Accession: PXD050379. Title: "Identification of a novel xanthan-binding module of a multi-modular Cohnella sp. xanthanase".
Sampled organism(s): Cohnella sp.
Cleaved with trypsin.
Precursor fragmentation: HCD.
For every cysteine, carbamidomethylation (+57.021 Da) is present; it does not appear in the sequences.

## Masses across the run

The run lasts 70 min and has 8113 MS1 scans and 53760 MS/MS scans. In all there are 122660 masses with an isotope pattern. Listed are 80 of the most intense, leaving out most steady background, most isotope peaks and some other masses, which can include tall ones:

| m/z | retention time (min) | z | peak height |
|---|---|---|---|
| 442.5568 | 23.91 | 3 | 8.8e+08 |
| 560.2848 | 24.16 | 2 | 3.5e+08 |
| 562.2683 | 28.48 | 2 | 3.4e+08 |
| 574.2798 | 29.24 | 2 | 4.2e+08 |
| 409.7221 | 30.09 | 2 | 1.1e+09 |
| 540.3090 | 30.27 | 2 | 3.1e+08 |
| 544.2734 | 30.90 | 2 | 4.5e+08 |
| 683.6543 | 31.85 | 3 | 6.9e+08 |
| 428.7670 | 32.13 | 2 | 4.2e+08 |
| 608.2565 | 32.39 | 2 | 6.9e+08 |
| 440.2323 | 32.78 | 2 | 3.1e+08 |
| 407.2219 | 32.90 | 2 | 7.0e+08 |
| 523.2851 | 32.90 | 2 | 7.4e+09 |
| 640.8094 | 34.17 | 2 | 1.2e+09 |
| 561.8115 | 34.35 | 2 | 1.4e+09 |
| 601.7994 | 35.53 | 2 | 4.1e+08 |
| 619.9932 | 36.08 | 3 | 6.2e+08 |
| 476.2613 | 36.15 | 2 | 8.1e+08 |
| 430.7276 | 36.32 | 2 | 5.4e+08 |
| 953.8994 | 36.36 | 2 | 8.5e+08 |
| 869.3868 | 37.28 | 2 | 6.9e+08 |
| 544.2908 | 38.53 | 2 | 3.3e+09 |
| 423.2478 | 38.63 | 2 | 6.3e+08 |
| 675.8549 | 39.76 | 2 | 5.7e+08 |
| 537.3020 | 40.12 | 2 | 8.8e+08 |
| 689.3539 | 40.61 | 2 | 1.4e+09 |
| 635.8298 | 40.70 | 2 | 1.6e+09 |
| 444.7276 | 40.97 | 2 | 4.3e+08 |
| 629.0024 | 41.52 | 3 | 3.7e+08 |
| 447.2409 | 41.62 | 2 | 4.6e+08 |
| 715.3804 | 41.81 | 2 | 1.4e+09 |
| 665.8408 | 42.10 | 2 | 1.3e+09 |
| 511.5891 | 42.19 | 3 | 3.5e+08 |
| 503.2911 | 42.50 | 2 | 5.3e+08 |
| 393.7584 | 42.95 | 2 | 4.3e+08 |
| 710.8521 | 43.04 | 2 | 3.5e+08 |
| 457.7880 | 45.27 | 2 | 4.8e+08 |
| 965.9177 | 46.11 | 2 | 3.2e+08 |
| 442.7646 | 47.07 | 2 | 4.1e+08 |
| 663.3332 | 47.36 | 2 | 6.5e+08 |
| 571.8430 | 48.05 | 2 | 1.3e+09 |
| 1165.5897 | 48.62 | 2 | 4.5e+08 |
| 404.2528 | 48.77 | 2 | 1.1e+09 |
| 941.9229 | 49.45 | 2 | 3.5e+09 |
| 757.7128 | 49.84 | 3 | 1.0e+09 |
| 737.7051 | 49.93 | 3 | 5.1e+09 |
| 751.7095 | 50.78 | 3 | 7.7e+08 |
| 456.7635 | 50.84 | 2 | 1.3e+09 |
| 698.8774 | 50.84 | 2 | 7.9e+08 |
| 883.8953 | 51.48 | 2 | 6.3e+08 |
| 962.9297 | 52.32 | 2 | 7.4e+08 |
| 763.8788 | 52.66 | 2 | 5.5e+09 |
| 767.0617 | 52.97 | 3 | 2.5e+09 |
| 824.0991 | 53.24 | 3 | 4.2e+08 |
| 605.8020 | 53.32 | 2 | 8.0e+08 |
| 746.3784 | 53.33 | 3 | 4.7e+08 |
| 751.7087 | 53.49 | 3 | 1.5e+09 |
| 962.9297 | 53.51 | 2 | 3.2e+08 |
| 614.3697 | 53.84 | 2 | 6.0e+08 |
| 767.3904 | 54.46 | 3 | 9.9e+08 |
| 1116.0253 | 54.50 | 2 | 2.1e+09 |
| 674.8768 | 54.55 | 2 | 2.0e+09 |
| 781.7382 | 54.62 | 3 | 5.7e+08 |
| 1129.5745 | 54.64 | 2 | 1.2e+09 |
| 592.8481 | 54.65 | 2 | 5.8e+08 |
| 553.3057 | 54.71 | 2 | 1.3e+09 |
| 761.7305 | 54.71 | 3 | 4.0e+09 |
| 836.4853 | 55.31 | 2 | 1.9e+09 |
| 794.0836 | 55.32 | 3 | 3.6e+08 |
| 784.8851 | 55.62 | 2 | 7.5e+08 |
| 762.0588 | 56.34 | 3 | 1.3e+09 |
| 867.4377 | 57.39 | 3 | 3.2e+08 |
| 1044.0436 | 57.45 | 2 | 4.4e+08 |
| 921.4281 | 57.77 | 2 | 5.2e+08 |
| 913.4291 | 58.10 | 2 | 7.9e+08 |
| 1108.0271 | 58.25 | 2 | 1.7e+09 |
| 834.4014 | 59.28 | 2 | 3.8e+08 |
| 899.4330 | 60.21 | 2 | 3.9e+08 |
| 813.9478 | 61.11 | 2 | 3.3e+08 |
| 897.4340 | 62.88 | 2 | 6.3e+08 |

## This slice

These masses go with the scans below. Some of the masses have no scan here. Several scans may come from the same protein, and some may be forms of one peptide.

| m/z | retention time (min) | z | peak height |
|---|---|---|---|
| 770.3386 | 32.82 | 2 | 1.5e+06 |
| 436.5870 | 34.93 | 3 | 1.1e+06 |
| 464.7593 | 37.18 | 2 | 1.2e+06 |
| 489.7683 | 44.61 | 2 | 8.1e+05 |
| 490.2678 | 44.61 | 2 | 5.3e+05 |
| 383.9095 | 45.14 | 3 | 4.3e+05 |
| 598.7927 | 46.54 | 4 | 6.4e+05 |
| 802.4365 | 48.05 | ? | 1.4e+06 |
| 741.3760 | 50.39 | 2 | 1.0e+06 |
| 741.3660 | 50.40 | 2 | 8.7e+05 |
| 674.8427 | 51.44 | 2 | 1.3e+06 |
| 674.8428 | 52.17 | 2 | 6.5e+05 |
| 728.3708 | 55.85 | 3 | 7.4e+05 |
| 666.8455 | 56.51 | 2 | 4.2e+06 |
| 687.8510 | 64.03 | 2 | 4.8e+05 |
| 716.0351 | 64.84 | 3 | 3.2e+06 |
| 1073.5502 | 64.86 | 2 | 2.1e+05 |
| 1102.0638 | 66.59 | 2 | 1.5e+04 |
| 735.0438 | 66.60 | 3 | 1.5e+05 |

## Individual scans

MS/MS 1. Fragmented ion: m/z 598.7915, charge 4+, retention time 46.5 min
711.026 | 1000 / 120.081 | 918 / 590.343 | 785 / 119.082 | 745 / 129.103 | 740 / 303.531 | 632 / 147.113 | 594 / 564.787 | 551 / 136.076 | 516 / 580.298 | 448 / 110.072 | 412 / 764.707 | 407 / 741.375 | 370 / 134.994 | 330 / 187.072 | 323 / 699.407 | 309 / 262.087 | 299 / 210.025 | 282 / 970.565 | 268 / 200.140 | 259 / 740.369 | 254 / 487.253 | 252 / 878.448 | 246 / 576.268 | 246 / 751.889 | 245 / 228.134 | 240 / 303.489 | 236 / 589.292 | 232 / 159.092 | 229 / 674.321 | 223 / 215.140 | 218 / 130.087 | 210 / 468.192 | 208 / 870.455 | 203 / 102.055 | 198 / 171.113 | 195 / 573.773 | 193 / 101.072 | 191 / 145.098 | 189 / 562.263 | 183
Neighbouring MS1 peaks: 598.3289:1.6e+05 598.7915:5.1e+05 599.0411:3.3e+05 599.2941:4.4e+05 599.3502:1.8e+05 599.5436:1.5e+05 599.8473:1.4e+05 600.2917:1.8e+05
ID: TCGATYHVLFNPPKVEGVCDK - fairly high, 90%
Source protein: Adenylate kinase (adk, A0ABT6TA35, Cohnella hashimotonis)
Fragment matches: 102.055 -> imm E, 110.072 -> imm H, 120.081 -> imm F, 129.103 -> y1-H2O+, 130.087 -> y1-NH3+, 136.076 -> imm Y, 147.113 -> y1+, 262.087 -> b2+, 564.787 -> y10++, 580.298 -> y15+++, 711.026 -> y19+++, 751.889 -> y13++

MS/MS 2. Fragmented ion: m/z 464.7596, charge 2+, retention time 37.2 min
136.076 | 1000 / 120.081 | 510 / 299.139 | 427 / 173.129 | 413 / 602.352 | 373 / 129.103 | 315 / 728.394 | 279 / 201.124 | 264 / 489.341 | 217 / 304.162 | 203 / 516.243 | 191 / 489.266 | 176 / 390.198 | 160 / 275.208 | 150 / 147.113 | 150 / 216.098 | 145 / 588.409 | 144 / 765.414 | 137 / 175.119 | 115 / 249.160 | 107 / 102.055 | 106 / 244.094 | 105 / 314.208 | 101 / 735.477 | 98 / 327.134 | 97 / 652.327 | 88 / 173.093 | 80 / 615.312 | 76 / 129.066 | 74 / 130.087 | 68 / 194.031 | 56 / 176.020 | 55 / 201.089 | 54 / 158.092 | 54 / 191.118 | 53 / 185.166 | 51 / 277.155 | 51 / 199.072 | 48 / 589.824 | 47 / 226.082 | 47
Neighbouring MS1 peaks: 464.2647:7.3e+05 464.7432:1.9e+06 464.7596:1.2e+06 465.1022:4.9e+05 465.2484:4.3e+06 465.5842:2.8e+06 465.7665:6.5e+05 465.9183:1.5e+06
ID: TVLVPDER - fairly high, 85%; anything else - very low, 15%
Source protein: Quinolinate synthase (nadA, A0ABT6TSR5, Cohnella hashimotonis)
Fragment matches: 102.055 -> imm E, 158.092 -> y1-NH3+, 173.129 -> a2+, 175.119 -> y1+, 201.124 -> b2+, 304.162 -> y2+, 314.208 -> b3+, 516.243 -> y4+, 615.312 -> y5+, 728.394 -> y6+

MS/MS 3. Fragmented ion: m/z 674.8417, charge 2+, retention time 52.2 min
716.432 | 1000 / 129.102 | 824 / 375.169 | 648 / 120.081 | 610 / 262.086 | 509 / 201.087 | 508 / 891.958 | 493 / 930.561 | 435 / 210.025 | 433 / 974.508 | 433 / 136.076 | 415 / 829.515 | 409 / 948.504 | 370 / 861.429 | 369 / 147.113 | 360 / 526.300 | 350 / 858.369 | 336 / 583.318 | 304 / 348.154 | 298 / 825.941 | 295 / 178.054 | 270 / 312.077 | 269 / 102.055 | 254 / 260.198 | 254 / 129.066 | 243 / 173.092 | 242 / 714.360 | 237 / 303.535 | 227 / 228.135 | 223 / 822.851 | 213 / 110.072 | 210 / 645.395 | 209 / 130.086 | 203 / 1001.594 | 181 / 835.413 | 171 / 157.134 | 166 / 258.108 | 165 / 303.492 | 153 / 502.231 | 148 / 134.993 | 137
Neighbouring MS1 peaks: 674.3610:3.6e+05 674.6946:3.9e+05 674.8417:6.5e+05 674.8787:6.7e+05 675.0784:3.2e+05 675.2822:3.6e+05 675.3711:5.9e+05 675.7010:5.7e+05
ID: M[+15.9949]NILFMGPPGAGK - high, 99%
Source protein: Adenylate kinase (adk, A0ABT6TA35, Cohnella hashimotonis)
Fragment matches: 120.081 -> imm F, 129.102 -> y1-H2O+, 130.086 -> y1-NH3+, 147.113 -> y1+, 262.086 -> b2+, 375.169 -> b3+, 526.300 -> y6+, 583.318 -> y7+, 714.360 -> y8+, 861.429 -> y9+, 974.508 -> y10+

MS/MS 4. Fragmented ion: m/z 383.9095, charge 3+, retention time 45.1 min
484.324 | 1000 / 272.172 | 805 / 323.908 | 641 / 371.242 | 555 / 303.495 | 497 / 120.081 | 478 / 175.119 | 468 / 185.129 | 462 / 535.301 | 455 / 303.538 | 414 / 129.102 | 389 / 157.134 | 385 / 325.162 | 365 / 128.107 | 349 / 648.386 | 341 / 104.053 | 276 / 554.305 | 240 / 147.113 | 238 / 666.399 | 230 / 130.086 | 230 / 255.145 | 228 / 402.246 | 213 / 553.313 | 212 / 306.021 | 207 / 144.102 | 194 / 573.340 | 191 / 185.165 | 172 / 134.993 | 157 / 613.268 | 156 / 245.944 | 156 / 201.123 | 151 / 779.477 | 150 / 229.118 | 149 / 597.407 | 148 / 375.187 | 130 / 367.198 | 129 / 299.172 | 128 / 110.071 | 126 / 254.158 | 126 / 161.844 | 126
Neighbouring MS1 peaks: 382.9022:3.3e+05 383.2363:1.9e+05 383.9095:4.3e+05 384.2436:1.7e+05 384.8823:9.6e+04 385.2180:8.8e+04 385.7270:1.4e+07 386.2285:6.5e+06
ID: EGRPLLLVPR - fairly high, 95%
Source protein: Flavin prenyltransferase UbiX (ubiX, A0A3D9IA85, Cohnella phaseoli)
Fragment matches: 175.119 -> y1+, 255.145 -> y2-NH3+, 272.172 -> y2+, 325.162 -> b3-H2O+, 371.242 -> y3+, 484.324 -> y4+, 535.301 -> b5-H2O+, 553.313 -> b5+, 597.407 -> y5+, 648.386 -> b6-H2O+, 666.399 -> b6+, 779.477 -> b7+

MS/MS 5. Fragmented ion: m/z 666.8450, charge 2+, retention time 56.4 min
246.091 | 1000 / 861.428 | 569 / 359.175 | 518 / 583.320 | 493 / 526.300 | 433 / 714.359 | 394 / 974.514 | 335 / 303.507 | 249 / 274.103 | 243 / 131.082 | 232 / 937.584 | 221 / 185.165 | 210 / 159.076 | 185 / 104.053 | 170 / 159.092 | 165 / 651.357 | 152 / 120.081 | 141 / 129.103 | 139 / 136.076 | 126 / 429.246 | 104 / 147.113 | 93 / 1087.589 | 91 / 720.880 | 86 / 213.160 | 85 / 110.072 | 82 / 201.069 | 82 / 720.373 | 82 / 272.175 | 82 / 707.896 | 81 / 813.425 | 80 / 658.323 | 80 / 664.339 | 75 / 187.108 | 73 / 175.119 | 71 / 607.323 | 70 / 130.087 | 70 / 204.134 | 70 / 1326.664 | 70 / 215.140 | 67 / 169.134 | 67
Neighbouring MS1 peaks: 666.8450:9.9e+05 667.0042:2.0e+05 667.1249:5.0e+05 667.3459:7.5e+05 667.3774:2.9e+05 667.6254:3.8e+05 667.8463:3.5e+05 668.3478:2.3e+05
Against scan 3, this peptide measures about 15.99 Da lighter. Recurring here: scan 3's y1+, y6+, y7+, y8+, y9+ and y10+. Shifted by that mass: scan 3's b2+ to 246.091, b3+ to 359.175.
ID: MNILFMGPPGAGK - high, 99%
Source protein: Adenylate kinase (adk, A0ABT6TA35, Cohnella hashimotonis)
Fragment matches: 104.053 -> imm M, 120.081 -> imm F, 129.103 -> y1-H2O+, 130.087 -> y1-NH3+, 147.113 -> y1+, 187.108 -> y2-NH3+, 204.134 -> y2+, 246.091 -> b2+, 359.175 -> b3+, 429.246 -> y5+, 526.300 -> y6+, 583.320 -> y7+, 714.359 -> y8+, 861.428 -> y9+, 974.514 -> y10+, 1087.589 -> y11+

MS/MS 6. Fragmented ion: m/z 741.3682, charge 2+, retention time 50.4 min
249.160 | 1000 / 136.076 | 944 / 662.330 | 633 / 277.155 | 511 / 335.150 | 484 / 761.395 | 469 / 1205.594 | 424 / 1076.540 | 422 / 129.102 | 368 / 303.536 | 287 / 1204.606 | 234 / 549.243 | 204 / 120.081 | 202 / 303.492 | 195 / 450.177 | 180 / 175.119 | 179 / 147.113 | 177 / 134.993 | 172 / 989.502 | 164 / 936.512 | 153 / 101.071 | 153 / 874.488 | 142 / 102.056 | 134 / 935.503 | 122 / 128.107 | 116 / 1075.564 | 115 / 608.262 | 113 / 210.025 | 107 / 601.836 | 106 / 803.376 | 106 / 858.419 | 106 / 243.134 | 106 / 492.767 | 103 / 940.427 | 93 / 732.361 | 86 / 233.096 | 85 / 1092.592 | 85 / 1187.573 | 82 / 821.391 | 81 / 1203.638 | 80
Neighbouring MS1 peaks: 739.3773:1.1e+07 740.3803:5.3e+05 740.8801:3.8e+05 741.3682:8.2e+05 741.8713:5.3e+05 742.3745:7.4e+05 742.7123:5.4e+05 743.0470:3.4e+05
ID: LYESDLVIVDCR - high, 99%
Source protein: Sulfurtransferase (KB449_30275, A0ABT6TQY0, Cohnella hashimotonis)
Fragment matches: 102.056 -> imm E, 136.076 -> imm Y, 175.119 -> y1+, 249.160 -> a2+, 277.155 -> b2+, 335.150 -> y2+, 450.177 -> y3+, 549.243 -> y4+, 608.262 -> b5+, 662.330 -> y5+, 732.361 -> precursor-H2O++, 761.395 -> y6+, 874.488 -> y7+, 989.502 -> y8+, 1076.540 -> y9+, 1187.573 -> y10-H2O+, 1205.594 -> y10+

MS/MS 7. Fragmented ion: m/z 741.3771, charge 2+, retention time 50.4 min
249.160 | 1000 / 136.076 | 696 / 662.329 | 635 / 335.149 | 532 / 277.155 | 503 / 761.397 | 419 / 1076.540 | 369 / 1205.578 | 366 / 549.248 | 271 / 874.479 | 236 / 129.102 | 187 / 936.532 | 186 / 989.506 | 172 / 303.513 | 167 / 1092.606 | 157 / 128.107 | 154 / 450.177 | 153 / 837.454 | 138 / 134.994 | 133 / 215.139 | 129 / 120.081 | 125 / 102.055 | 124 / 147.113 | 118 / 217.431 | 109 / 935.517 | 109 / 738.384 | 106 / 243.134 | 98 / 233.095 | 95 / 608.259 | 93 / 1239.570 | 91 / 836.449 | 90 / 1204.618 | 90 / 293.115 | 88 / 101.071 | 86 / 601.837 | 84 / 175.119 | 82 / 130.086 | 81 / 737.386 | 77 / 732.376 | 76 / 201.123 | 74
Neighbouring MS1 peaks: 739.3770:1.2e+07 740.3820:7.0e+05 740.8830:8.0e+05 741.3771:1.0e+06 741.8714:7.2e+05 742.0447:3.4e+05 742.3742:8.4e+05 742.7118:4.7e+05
The same precursor as scan 6 and at about the same time. The peaks in common include scan 6's y3+, y4+, y5+, y6+, y7+, y8+, y9+ and y10+.
ID: LYESDLVIVDCR - fairly high, 90%
Source protein: Sulfurtransferase (KB449_30275, A0ABT6TQY0, Cohnella hashimotonis)
Fragment matches: 102.055 -> imm E, 136.076 -> imm Y, 175.119 -> y1+, 249.160 -> a2+, 277.155 -> b2+, 293.115 -> internal YE, 335.149 -> y2+, 450.177 -> y3+, 549.248 -> y4+, 608.259 -> b5+, 662.329 -> y5+, 761.397 -> y6+, 874.479 -> y7+, 989.506 -> y8+, 1076.540 -> y9+, 1205.578 -> y10+

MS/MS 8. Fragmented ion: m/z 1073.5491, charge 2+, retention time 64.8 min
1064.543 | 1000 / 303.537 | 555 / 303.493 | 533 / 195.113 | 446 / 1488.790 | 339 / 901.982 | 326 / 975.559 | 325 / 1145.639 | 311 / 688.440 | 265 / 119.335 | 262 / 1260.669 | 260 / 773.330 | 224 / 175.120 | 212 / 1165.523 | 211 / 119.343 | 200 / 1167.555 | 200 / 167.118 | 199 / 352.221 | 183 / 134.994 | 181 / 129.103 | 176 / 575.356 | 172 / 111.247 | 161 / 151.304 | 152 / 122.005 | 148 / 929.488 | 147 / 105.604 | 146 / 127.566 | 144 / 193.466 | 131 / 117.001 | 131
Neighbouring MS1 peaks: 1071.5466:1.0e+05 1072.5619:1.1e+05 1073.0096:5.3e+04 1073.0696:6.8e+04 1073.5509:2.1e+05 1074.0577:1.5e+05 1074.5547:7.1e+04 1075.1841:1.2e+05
ID: EVDGEKDIDAVTADISSLLR - fairly high, 90%
Source protein: Adenylate kinase (adk, A0ABT6TA35, Cohnella hashimotonis)
Fragment matches: 175.120 -> y1+, 575.356 -> y5+, 688.440 -> y6+, 773.330 -> b7+, 901.982 -> y17++, 975.559 -> y9+, 1064.543 -> precursor-H2O++, 1145.639 -> y11+, 1260.669 -> y12+, 1488.790 -> y14+

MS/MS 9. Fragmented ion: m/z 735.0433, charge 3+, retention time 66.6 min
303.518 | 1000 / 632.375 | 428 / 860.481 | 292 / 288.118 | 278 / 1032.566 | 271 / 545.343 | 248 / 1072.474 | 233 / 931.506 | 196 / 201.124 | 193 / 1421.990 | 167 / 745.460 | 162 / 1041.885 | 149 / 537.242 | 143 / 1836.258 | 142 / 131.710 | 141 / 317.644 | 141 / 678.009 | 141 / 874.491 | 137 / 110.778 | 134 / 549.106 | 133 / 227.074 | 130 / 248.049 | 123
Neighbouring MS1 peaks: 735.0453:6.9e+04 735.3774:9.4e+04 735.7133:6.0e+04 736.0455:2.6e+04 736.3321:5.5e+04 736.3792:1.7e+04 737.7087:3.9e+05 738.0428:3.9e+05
Against scan 8, this peptide measures about 57.02 Da heavier. Shifted by that mass: scan 8's y5+ to 632.375 (y6+ here), y6+ to 745.460 (y7+ here), y9+ to 1032.566 (y10+ here).
ID: EVDGEKDIDAVTADISSLLRG - fairly high, 90%
Source protein: Adenylate kinase (adk, A0ABT6TA35, Cohnella hashimotonis)
Fragment matches: 201.124 -> a2+, 288.118 -> internal TAD, 545.343 -> y5+, 632.375 -> y6+, 745.460 -> y7+, 860.481 -> y8+, 931.506 -> y9+, 1032.566 -> y10+, 1072.474 -> b10+

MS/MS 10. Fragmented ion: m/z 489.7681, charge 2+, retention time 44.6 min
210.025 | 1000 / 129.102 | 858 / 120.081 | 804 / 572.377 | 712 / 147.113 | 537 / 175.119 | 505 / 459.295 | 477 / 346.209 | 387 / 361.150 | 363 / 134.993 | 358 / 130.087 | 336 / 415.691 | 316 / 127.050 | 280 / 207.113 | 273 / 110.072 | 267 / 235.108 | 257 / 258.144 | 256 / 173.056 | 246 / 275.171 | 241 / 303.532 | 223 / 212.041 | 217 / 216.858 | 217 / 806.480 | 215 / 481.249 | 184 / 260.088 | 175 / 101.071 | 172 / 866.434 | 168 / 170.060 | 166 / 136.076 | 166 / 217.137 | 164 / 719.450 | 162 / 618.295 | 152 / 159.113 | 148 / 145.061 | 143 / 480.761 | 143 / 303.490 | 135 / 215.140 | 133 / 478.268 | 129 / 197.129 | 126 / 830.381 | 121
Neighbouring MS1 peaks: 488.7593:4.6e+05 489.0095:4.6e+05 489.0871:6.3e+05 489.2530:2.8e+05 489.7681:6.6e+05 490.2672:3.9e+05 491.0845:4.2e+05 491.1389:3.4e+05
ID: GDSFLLAQK - high, 99%
Source protein: Quinolinate synthase (nadA, A0ABT6TSR5, Cohnella hashimotonis)
Fragment matches: 101.071 -> imm Q, 120.081 -> imm F, 129.102 -> y1-H2O+, 130.087 -> y1-NH3+, 145.061 -> a2+, 147.113 -> y1+, 173.056 -> b2+, 207.113 -> internal SF-CO, 235.108 -> internal SF, 258.144 -> y2-NH3+, 260.088 -> b3+, 275.171 -> y2+, 346.209 -> y3+, 459.295 -> y4+, 480.761 -> precursor-H2O++, 481.249 -> precursor-NH3++, 572.377 -> y5+, 719.450 -> y6+, 806.480 -> y7+

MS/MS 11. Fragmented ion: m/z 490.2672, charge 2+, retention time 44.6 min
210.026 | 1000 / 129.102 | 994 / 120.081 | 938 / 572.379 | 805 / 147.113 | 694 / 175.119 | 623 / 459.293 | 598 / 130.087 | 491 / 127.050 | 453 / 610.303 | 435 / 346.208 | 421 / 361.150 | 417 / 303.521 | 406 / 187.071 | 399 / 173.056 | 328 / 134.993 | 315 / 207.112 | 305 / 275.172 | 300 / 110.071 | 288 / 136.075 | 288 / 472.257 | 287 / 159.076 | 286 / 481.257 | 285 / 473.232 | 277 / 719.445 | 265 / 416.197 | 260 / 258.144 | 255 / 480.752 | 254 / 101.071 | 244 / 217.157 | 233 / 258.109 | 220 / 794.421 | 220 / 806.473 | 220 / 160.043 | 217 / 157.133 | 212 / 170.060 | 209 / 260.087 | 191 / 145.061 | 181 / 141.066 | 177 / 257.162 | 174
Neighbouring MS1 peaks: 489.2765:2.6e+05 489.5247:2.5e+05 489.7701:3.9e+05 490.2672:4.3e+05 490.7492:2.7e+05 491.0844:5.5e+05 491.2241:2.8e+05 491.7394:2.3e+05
ID: GDSFLLAQK with an M+1 precursor - high, 99%
Source protein: Quinolinate synthase (nadA, A0ABT6TSR5, Cohnella hashimotonis)
Fragment matches: 101.071 -> imm Q, 120.081 -> imm F, 129.102 -> y1-H2O+, 130.087 -> y1-NH3+, 145.061 -> a2+, 147.113 -> y1+, 173.056 -> b2+, 257.162 -> y2-H2O+, 258.144 -> y2-NH3+, 260.087 -> b3+, 275.172 -> y2+, 346.208 -> y3+, 459.293 -> y4+, 481.257 -> precursor-NH3++, 572.379 -> y5+, 719.445 -> y6+, 806.473 -> y7+

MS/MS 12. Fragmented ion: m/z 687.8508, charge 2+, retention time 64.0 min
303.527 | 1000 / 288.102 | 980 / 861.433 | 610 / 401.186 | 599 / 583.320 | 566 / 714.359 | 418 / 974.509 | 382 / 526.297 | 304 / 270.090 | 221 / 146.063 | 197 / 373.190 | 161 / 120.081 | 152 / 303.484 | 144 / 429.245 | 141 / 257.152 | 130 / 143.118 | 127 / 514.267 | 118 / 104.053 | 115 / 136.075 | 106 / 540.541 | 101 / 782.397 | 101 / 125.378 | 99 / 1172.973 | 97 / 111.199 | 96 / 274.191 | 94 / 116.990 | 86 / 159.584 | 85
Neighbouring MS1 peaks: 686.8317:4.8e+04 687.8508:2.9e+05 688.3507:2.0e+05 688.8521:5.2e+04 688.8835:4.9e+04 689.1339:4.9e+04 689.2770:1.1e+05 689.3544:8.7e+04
Against scan 5, this peptide measures about 42.01 Da heavier. Shared peaks include that scan's y5+, y6+, y7+, y8+, y9+ and y10+. Shifted by that mass: that scan's b2+ to 288.102, b3+ to 401.186.
ID: [+42.0106]-MNILFMGPPGAGK - high, 99%
Source protein: Adenylate kinase (adk, A0ABT6TA35, Cohnella hashimotonis)
Fragment matches: 104.053 -> imm M, 120.081 -> imm F, 146.063 -> a1+, 270.090 -> b2-H2O+, 288.102 -> b2+, 373.190 -> a3+, 401.186 -> b3+, 429.245 -> y5+, 514.267 -> b4+, 526.297 -> y6+, 583.320 -> y7+, 714.359 -> y8+, 861.433 -> y9+, 974.509 -> y10+

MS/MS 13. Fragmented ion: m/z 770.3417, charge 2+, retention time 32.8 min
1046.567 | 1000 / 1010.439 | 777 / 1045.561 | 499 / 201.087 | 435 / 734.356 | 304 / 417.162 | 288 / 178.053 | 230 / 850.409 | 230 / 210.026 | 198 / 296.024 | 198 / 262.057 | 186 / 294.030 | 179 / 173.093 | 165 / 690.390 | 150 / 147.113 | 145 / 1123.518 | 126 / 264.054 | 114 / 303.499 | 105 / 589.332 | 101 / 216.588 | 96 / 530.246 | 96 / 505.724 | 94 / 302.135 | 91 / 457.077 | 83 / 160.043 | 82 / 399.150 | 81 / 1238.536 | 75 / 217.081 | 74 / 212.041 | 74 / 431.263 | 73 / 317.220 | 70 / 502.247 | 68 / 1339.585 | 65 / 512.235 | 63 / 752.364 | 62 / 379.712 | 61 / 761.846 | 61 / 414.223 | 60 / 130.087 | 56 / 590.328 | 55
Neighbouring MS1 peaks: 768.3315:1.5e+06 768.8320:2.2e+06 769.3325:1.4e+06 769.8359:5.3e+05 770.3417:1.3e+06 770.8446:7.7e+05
ID: AETDICCTSANAVK - high, 99%
Source protein: Quinolinate synthase (nadA, A0ABT6TSR5, Cohnella hashimotonis)
Fragment matches: 130.087 -> y1-NH3+, 147.113 -> y1+, 173.093 -> a2+, 201.087 -> b2+, 217.081 -> internal TD, 302.135 -> b3+, 317.220 -> y3+, 399.150 -> b4-H2O+, 417.162 -> b4+, 431.263 -> y4+, 505.724 -> y9++, 512.235 -> b5-H2O+, 530.246 -> b5+, 589.332 -> y6+, 850.409 -> y8+, 1010.439 -> y9+, 1123.518 -> y10+

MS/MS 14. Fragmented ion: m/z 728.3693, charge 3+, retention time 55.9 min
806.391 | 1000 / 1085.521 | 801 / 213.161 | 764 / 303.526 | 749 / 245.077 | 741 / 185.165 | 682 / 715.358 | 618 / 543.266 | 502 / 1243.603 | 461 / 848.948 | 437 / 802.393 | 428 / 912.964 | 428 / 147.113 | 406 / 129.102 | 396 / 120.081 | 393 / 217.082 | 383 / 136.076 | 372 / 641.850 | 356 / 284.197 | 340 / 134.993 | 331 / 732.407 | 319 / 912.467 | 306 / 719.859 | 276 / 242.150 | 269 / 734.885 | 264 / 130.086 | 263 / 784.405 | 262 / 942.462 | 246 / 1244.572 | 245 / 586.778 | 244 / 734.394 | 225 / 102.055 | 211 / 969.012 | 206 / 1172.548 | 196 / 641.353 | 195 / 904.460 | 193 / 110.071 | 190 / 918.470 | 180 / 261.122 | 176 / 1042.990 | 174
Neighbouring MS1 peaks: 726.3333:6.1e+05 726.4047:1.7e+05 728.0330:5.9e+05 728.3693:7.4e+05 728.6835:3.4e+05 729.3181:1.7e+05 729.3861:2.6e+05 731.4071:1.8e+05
ID: DEIQEVADFRGDSFLLAQK with an M+2 precursor - fairly high, 90%
Source protein: Quinolinate synthase (nadA, A0ABT6TSR5, Cohnella hashimotonis)
Fragment matches: 102.055 -> imm E, 120.081 -> imm F, 129.102 -> y1-H2O+, 130.086 -> y1-NH3+, 147.113 -> y1+, 217.082 -> a2+, 245.077 -> b2+, 641.353 -> y11++, 641.850 -> y11++ iso1, 734.394 -> y13++, 912.467 -> y16++, 912.964 -> y16++ iso1, 969.012 -> y17++

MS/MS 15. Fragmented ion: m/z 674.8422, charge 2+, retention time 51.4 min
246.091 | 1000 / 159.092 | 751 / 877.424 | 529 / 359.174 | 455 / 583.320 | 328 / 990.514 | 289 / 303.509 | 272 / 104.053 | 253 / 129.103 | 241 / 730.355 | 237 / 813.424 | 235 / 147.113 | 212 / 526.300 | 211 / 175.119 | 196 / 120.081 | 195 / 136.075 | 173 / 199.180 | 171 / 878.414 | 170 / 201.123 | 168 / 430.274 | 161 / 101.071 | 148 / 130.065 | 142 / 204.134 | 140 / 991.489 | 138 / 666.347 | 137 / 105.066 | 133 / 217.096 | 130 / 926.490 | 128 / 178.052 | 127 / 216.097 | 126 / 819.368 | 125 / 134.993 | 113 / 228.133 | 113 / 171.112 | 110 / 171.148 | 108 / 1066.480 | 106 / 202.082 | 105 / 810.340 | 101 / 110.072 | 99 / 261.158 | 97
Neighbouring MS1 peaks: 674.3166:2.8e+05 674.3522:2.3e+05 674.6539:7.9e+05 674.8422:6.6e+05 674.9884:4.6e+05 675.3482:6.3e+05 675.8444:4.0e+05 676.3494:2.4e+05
The same precursor as scan 3. A modification may sit on another residue here, which would move the fragments between the two sites. Shared peaks include that scan's y1+, y6+ and y7+.
ID: MNILFM[+15.9949]GPPGAGK - high, 99%
Source protein: Adenylate kinase (adk, A0ABT6TA35, Cohnella hashimotonis)
Fragment matches: 104.053 -> imm M, 120.081 -> imm F, 129.103 -> y1-H2O+, 147.113 -> y1+, 204.134 -> y2+, 228.133 -> internal NI, 246.091 -> b2+, 261.158 -> internal LF, 359.174 -> b3+, 526.300 -> y6+, 583.320 -> y7+, 730.355 -> y8+, 813.424 -> y9-CH4SO+, 877.424 -> y9+, 990.514 -> y10+

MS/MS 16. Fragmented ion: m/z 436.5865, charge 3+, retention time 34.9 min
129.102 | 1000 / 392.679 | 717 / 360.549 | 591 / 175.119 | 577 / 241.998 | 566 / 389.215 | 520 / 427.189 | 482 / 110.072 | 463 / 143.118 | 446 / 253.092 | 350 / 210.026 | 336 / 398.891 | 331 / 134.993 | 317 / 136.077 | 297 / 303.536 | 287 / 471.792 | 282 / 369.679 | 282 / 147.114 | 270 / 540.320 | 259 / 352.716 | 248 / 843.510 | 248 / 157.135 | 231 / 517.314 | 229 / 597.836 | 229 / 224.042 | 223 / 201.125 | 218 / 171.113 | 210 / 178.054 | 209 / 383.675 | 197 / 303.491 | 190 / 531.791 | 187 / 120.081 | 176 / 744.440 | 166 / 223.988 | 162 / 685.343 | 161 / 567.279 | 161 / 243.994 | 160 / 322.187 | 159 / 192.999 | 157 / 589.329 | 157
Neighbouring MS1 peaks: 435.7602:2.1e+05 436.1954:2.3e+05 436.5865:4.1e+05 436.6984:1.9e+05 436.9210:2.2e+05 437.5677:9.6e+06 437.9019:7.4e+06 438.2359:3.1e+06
ID: IDHVVNLKVDR - high, 99%
Source protein: Adenylate kinase (adk, A0ABT6TA35, Cohnella hashimotonis)
Fragment matches: 110.072 -> imm H, 175.119 -> y1+, 201.125 -> a2+, 360.549 -> y9+++, 389.215 -> y3+, 398.891 -> y10+++, 471.792 -> y8++, 517.314 -> y4+, 540.320 -> y9++, 589.329 -> y10-NH3++, 597.836 -> y10++, 744.440 -> y6+, 843.510 -> y7+

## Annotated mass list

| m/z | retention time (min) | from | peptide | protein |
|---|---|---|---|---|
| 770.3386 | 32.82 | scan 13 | AETDICCTSANAVK | nadA |
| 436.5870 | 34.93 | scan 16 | IDHVVNLKVDR | adk |
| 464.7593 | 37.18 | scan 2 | TVLVPDER | nadA |
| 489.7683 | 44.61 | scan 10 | GDSFLLAQK | nadA |
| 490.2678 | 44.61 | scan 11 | GDSFLLAQK with an M+1 precursor | nadA |
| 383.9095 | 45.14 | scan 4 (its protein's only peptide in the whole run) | EGRPLLLVPR | ubiX (rests on one peptide) |
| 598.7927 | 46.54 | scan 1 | TCGATYHVLFNPPKVEGVCDK | adk |
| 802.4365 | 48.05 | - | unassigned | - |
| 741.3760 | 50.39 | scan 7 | LYESDLVIVDCR | Sulfurtransferase (A0ABT6TQY0) |
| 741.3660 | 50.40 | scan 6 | LYESDLVIVDCR | Sulfurtransferase (A0ABT6TQY0) |
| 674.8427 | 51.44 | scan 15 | MNILFM[+15.9949]GPPGAGK | adk |
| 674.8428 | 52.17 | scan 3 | M[+15.9949]NILFMGPPGAGK | adk |
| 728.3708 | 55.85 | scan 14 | DEIQEVADFRGDSFLLAQK with an M+2 precursor | nadA |
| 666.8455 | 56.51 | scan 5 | MNILFMGPPGAGK | adk |
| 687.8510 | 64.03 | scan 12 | [+42.0106]-MNILFMGPPGAGK | adk |
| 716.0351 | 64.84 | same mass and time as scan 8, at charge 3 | EVDGEKDIDAVTADISSLLR | adk |
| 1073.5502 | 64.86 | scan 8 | EVDGEKDIDAVTADISSLLR | adk |
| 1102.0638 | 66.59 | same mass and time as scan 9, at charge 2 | EVDGEKDIDAVTADISSLLRG | adk |
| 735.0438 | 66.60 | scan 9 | EVDGEKDIDAVTADISSLLRG | adk |

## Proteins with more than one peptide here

- Scans 1, 3, 5, 8, 9, 12, 15 and 16: 5 peptides of Adenylate kinase (adk, A0ABT6TA35, Cohnella hashimotonis). These scans cover residues 1-13, 107-117, 132-152 and 194-214 of its 214 residues.
- Scans 2, 10, 11, 13 and 14: 4 peptides of Quinolinate synthase (nadA, A0ABT6TSR5, Cohnella hashimotonis). These scans cover residues 39-57, 86-93 and 131-144 of its 312 residues.